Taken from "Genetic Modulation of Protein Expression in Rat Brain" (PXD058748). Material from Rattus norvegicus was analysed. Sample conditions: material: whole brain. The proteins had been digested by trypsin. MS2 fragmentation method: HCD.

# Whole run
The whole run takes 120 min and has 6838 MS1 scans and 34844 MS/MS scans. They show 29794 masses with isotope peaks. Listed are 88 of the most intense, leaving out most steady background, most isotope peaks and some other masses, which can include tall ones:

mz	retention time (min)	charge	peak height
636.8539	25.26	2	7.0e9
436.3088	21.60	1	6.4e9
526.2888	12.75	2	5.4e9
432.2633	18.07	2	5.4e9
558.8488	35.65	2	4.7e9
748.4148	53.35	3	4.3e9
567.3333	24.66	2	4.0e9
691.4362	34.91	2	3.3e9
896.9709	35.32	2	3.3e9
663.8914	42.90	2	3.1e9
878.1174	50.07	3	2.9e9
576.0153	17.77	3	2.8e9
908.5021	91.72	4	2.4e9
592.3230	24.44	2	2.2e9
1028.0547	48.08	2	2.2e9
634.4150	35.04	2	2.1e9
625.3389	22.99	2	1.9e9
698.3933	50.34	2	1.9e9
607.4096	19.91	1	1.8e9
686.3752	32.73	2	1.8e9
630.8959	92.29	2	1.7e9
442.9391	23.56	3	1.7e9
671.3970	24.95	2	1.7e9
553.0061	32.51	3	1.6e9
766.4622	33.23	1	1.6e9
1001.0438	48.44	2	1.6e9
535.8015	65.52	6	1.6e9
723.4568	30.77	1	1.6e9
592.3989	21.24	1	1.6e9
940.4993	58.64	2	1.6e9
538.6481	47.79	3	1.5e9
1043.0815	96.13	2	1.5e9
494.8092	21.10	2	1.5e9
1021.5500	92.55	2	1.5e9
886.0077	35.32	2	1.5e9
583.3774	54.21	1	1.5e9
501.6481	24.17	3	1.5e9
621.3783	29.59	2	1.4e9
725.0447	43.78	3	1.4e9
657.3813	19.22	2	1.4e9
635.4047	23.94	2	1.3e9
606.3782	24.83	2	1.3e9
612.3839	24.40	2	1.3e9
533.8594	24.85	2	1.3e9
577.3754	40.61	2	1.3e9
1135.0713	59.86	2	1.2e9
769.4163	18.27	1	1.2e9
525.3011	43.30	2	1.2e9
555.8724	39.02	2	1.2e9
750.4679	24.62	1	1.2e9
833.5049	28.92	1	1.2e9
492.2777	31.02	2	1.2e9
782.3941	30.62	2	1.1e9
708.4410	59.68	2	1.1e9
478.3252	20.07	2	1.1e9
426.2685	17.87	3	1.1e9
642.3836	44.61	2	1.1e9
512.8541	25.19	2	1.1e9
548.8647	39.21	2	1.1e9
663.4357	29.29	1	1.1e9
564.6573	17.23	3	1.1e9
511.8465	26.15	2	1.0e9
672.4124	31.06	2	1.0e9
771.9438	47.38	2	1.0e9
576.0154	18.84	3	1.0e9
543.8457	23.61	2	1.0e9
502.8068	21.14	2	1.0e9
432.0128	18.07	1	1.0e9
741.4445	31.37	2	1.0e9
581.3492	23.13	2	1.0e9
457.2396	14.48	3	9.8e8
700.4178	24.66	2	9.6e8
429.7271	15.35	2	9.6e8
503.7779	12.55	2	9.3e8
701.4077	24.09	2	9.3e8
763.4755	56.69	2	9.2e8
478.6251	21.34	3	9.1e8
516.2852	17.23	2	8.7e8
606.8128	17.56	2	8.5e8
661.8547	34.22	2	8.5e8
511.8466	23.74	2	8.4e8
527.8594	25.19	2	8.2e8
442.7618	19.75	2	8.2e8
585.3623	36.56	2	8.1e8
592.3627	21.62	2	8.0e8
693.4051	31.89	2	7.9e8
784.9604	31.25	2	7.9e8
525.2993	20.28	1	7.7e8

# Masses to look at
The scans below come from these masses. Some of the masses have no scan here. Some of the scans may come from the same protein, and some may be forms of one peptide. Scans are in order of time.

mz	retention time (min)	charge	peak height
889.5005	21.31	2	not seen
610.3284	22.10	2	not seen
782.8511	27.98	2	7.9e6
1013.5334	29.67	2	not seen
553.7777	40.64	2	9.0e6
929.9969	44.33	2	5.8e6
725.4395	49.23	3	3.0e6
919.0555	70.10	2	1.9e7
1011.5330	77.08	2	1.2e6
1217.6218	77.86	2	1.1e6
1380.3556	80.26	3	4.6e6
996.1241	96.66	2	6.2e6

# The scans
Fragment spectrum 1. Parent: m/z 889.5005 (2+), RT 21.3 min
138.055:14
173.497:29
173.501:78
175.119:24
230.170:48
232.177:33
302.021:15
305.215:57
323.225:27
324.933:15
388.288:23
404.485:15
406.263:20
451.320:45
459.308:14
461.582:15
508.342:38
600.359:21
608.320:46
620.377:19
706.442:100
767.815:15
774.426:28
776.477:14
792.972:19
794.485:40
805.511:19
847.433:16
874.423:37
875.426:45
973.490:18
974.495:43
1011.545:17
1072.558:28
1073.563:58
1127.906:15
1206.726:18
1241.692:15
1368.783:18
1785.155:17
Leading candidate: [TMTpro]-TSDHEVVPTGK[TMTpro]
Probability correct: 99%
Protein: Phosphoinositide 3-kinase regulatory subunit 4 (Pik3r4, P0C0R5)
Fragment matches: 706.442 = y_4; 305.215 = intact tag; 608.320 = b_3; 451.320 = y_1; 508.342 = y_2; 874.423 = b_5; 1072.558 = b_7; 406.263 = b_1; 805.511 = y_5; 973.490 = b_6

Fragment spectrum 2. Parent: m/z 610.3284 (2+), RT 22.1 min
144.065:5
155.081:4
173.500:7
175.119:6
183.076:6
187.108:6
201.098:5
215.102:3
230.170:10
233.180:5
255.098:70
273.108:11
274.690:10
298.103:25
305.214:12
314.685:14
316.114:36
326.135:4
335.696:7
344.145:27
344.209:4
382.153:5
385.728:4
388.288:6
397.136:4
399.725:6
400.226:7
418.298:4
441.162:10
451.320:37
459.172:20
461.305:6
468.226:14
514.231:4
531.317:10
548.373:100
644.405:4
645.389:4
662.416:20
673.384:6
Leading candidate: [Acetyl]-TEADVNPK[TMTpro]
Probability correct: 99%
Protein: NHP2-like protein 1 (Snu13, P55770)
Fragment matches: 548.373 = y_2; 255.098 = b_2-H2O; 451.320 = y_1; 316.114 = EAD internal; 344.145 = b_3; 298.103 = EAD-H2O internal; 662.416 = y_3; 459.172 = b_4; 305.214 = intact tag; 273.108 = b_2; 441.162 = b_4-H2O; 187.108 = DV-CO internal; 144.065 = b_1; 326.135 = b_3-H2O; 645.389 = y_3-NH3; 644.405 = y_3-H2O; 215.102 = DV internal

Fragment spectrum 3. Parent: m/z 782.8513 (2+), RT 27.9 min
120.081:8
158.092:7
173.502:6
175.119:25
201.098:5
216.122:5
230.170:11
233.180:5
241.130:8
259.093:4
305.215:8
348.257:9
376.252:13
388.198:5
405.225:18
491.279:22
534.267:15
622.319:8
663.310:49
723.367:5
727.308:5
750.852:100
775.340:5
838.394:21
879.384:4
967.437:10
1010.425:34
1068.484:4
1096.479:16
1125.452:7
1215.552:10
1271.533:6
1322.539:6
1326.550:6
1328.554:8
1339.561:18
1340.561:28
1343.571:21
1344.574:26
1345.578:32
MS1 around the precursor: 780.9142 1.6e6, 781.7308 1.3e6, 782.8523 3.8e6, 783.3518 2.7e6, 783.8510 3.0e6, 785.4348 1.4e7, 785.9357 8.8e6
Leading candidate: [TMTpro]-ADMTDEEFM[Oxidation]R
Probability correct: 99%
Protein: Protein bassoon (Bsn, O88778)
Fragment matches: 750.852 = p-CH4SO++; 663.310 = y_5-CH4SO; 1010.425 = y_8-CH4SO; 175.119 = y_1; 491.279 = b_2; 838.394 = b_5; 405.225 = y_3-CH4SO; 1096.479 = b_7; 534.267 = y_4-CH4SO; 376.252 = b_1; 967.437 = b_6; 348.257 = a_1; 305.215 = intact tag; 120.081 = immonium F; 622.319 = b_3; 1125.452 = y_9-CH4SO; 158.092 = y_1-NH3; 727.308 = y_5; 723.367 = b_4; 1068.484 = a_7; 879.384 = y_7-CH4SO

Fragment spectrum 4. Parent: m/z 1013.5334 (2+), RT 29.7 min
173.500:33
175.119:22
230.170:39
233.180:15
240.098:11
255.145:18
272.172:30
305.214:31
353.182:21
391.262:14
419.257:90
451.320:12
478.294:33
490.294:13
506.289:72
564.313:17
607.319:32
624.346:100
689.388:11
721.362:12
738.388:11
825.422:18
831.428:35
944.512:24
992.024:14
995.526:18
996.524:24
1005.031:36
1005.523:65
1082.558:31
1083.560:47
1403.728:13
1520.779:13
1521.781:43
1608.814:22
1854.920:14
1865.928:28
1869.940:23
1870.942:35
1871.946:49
Leading candidate: [TMTpro]-NSPNNISGISNPPGTPR
Probability correct: 99%
Protein: Single-stranded DNA-binding protein 3 (Ssbp3, Q9R050)
Fragment matches: 624.346 = y_6; 419.257 = b_1; 506.289 = b_2; 1005.031 = p-NH3++; 831.428 = b_5; 478.294 = a_2; 607.319 = y_6-NH3; 1082.558 = y_11; 305.214 = intact tag; 272.172 = y_2; 944.512 = b_6; 175.119 = y_1; 353.182 = PPGT internal; 255.145 = y_2-NH3; 995.526 = y_10; 825.422 = y_8; 391.262 = a_1; 1520.779 = y_15; 721.362 = y_7-NH3; 738.388 = y_7

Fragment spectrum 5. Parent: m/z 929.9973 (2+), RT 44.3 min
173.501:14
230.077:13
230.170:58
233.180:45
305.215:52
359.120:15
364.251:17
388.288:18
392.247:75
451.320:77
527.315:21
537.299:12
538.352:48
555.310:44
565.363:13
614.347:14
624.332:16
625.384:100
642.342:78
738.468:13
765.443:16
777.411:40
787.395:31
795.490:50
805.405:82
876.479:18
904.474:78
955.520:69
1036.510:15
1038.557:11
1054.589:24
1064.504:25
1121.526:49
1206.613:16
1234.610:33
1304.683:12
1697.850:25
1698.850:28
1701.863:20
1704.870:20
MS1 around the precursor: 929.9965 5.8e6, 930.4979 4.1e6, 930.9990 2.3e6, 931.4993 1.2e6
Leading candidate: [TMTpro]-SYSYVC[Carbamidomethyl]GISSK[TMTpro]
Probability correct: 99%
Protein: GMP synthase [glutamine-hydrolyzing] (Gmps, Q4V7C6)
Fragment matches: 625.384 = y_3; 805.405 = b_4; 642.342 = b_3; 904.474 = b_5; 451.320 = y_1; 392.247 = b_1; 955.520 = y_6; 305.215 = intact tag; 795.490 = y_5; 1121.526 = b_7; 538.352 = y_2; 555.310 = b_2; 777.411 = a_4; 1234.610 = b_8; 787.395 = b_4-H2O; 1064.504 = b_6; 1054.589 = y_7; 527.315 = a_2; 876.479 = a_5; 364.251 = a_1; 624.332 = b_3-H2O; 1206.613 = a_8; 1036.510 = a_6; 614.347 = a_3; 738.468 = y_4; 1304.683 = y_9; 537.299 = b_2-H2O

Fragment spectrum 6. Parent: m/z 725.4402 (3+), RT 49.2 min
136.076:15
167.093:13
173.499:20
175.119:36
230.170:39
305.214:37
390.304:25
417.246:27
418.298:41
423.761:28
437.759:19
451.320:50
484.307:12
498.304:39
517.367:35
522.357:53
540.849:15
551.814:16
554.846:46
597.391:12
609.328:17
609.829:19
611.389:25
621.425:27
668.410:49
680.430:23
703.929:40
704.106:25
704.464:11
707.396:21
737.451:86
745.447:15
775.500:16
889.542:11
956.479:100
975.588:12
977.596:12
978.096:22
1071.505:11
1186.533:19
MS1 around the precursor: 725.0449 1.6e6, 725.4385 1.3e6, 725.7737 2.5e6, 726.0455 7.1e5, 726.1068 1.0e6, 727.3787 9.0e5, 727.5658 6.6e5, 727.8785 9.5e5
Leading candidate: [TMTpro]-K[TMTpro]EELLNAM[Oxidation]VAK[TMTpro]
Probability correct: 99%
Protein: Coronin-7 (Coro7, O35828)
Fragment matches: 522.357 = y_2; 451.320 = y_1; 668.410 = b_6++; 554.846 = b_4++; 703.929 = b_7++; 498.304 = b_3++; 305.214 = intact tag; 621.425 = y_3; 704.106 = p-CH4SO+++; 611.389 = b_5++; 775.500 = y_5-CH4SO; 977.596 = b_3-H2O; 889.542 = y_6-CH4SO; 704.464 = y_4-CH4SO
Apparently also in the isolation window: [TMTpro]-IVYGHLDDPANQEIER, 3+, precursor 725.04. Ions: 175.119 = y_1; 417.246 = y_3; 517.367 = b_2; 680.430 = b_3; 737.451 = b_4; 956.479 = y_8; 1071.505 = y_9; 1186.533 = y_10

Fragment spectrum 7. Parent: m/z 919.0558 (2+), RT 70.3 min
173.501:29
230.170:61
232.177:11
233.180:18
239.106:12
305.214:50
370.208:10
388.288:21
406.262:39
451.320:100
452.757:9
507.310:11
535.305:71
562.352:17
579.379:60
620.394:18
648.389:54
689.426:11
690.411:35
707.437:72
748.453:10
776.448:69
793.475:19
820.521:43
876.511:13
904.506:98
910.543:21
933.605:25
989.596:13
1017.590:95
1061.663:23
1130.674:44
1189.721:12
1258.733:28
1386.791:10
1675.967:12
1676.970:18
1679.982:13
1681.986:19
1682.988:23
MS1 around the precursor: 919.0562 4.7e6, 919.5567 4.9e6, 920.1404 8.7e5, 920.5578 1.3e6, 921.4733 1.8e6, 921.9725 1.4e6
Leading candidate: [TMTpro]-TELQQLIQQK[TMTpro]
Probability correct: 99%
Protein: Phosphoinositide 3-kinase regulatory subunit 4 (Pik3r4, P0C0R5)
Fragment matches: 451.320 = y_1; 904.506 = b_5; 1017.590 = b_6; 707.437 = y_3; 535.305 = b_2; 776.448 = b_4; 579.379 = y_2; 648.389 = b_3; 305.214 = intact tag; 1130.674 = b_7; 820.521 = y_4; 406.262 = b_1; 690.411 = y_3-NH3; 1258.733 = b_8; 933.605 = y_5; 1061.663 = y_6; 910.543 = p-NH3++; 620.394 = a_3; 562.352 = y_2-NH3; 876.511 = a_5; 989.596 = a_6; 1189.721 = y_7; 689.426 = y_3-H2O; 507.310 = a_2; 370.208 = LQQ internal; 1386.791 = b_9; 748.453 = a_4

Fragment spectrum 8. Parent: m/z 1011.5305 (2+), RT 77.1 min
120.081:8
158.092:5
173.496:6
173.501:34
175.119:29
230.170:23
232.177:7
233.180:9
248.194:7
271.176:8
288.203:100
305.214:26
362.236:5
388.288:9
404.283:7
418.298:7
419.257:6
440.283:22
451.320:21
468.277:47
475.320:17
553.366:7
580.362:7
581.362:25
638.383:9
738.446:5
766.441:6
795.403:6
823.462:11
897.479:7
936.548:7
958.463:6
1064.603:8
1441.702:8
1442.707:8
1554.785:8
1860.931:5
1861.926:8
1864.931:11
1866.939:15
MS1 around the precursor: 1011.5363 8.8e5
Leading candidate: [TMTpro]-YLGQGLQYGSFTDLR
Probability correct: 99%
Protein: Protein bassoon (Bsn, O88778)
Fragment matches: 288.203 = y_2; 468.277 = b_1; 175.119 = y_1; 305.214 = intact tag; 581.362 = b_2; 440.283 = a_1; 823.462 = b_5; 638.383 = b_3; 1064.603 = b_7; 1442.707 = y_13 isotope; 1441.702 = y_13; 120.081 = immonium F; 271.176 = y_2-NH3; 1554.785 = y_14; 553.366 = a_2; 936.548 = b_6; 958.463 = y_8; 766.441 = b_4; 795.403 = y_7; 158.092 = y_1-NH3; 738.446 = a_4

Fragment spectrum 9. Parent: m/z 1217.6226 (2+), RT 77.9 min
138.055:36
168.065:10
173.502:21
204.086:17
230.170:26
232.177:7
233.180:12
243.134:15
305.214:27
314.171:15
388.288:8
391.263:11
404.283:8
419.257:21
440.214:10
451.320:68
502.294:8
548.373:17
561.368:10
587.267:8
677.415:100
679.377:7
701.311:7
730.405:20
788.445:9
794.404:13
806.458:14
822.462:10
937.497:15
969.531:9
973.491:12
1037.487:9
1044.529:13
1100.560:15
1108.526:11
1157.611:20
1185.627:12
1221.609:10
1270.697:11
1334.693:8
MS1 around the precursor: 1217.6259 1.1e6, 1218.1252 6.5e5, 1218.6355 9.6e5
Leading candidate: [TMTpro]-NM[Oxidation]IDAGDALIYMEPEK[TMTpro]
Probability correct: 99%
Protein: Leucine--tRNA ligase, cytoplasmic (Lars1, Q5PPJ6)
Fragment matches: 677.415 = y_3; 451.320 = y_1; 305.214 = intact tag; 419.257 = b_1; 730.405 = b_4-CH4SO; 1157.611 = b_9-CH4SO; 1100.560 = y_6; 937.497 = y_5; 806.458 = y_4; 1044.529 = b_8-CH4SO; 794.404 = b_4; 973.491 = b_7-CH4SO; 1185.627 = p-CH4SO++; 1108.526 = b_8; 391.263 = a_1; 1270.697 = b_10-CH4SO; 1221.609 = b_9; 1037.487 = b_7; 788.445 = y_4-H2O; 502.294 = b_2-CH4SO; 1334.693 = b_10; 679.377 = b_3

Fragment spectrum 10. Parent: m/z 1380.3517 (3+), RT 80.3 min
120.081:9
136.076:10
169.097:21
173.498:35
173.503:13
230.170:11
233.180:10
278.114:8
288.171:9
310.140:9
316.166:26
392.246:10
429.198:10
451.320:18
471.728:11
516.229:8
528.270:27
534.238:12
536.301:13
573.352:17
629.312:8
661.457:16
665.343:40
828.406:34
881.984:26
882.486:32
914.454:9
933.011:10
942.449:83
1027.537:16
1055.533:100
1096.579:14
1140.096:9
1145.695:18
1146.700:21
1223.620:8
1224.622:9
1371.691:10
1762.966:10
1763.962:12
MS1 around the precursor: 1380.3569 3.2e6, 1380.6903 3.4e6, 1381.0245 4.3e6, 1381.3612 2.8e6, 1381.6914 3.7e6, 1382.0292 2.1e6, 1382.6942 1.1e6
Leading candidate: [TMTpro]-SGSEYNLPAFMSLC[Carbamidomethyl]SPTETPSGSSTTPSSGRPLK[TMTpro]
Probability correct: 90%
Protein: Protein bassoon (Bsn, O88778)
Fragment matches: 1055.533 = b_7; 942.449 = b_6; 665.343 = b_4; 828.406 = b_5; 882.486 = y_15++ isotope; 881.984 = y_15++; 316.166 = PAF internal; 1146.700 = y_8 isotope; 169.097 = PA internal; 1145.695 = y_8; 451.320 = y_1; 573.352 = y_8++; 1027.537 = a_7; 661.457 = y_3; 536.301 = b_3; 1763.962 = y_15 isotope; 534.238 = PAFMS internal; 136.076 = immonium Y; 392.246 = b_1; 429.198 = PTET internal; 1762.966 = y_15; 914.454 = a_6; 120.081 = immonium F; 1224.622 = b_9 isotope; 1223.620 = b_9; 278.114 = YN internal

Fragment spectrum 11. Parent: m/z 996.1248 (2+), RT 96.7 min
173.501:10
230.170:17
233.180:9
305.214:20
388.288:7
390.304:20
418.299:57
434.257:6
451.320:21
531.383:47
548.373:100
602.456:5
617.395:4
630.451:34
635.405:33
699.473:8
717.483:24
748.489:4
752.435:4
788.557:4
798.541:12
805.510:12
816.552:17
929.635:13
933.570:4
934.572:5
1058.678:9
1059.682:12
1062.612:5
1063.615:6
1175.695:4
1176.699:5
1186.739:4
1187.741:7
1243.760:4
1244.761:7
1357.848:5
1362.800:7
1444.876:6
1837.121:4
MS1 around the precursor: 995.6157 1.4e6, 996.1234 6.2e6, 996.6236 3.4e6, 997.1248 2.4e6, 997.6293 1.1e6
Leading candidate: [TMTpro]-LLVSVLEQGLSPK[TMTpro]
Probability correct: 99%
Protein: Chaperone Ric-8A (Ric8a, Q80ZG1)
Fragment matches: 548.373 = y_2; 418.299 = b_1; 531.383 = b_2; 630.451 = b_3; 635.405 = y_3; 717.483 = b_4; 451.320 = y_1; 305.214 = intact tag; 390.304 = a_1; 816.552 = b_5; 929.635 = b_6; 798.541 = b_5-H2O; 805.510 = y_5; 1059.682 = b_7 isotope; 1058.678 = b_7; 699.473 = b_4-H2O; 1063.615 = y_7 isotope; 1176.699 = y_8 isotope; 1062.612 = y_7; 602.456 = a_3; 1243.760 = b_9; 748.489 = y_4; 1175.695 = y_8; 617.395 = y_3-H2O; 1186.739 = b_8; 933.570 = y_6; 788.557 = a_5

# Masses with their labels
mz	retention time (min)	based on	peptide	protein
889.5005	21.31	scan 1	[TMTpro]-TSDHEVVPTGK[TMTpro]	Pik3r4
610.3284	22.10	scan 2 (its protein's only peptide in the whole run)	[Acetyl]-TEADVNPK[TMTpro]	Snu13 (rests on one peptide)
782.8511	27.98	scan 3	[TMTpro]-ADMTDEEFM[Oxidation]R	Bsn
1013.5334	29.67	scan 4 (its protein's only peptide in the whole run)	[TMTpro]-NSPNNISGISNPPGTPR	Ssbp3 (rests on one peptide)
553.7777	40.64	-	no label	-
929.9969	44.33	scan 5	[TMTpro]-SYSYVC[Carbamidomethyl]GISSK[TMTpro]	Gmps
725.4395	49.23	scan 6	[TMTpro]-K[TMTpro]EELLNAM[Oxidation]VAK[TMTpro]	Coro7
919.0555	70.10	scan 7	[TMTpro]-TELQQLIQQK[TMTpro]	Pik3r4
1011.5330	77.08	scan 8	[TMTpro]-YLGQGLQYGSFTDLR	Bsn
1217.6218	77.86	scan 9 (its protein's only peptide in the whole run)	[TMTpro]-NM[Oxidation]IDAGDALIYMEPEK[TMTpro]	Lars1 (rests on one peptide)
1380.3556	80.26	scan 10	[TMTpro]-SGSEYNLPAFMSLC[Carbamidomethyl]SPTETPSGSSTTPSSGRPLK[TMTpro]	Bsn
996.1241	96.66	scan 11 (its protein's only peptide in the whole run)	[TMTpro]-LLVSVLEQGLSPK[TMTpro]	Ric8a (rests on one peptide)

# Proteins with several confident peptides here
- Scans 1 and 7: 2 peptides of Phosphoinositide 3-kinase regulatory subunit 4 (Pik3r4, P0C0R5). These scans cover residues 878-888 and 942-951 of its 1358 residues.
- Scans 3, 8 and 10: 3 peptides of Protein bassoon (Bsn, O88778). These scans cover residues 831-840, 1144-1177 and 2025-2039 of its 3938 residues.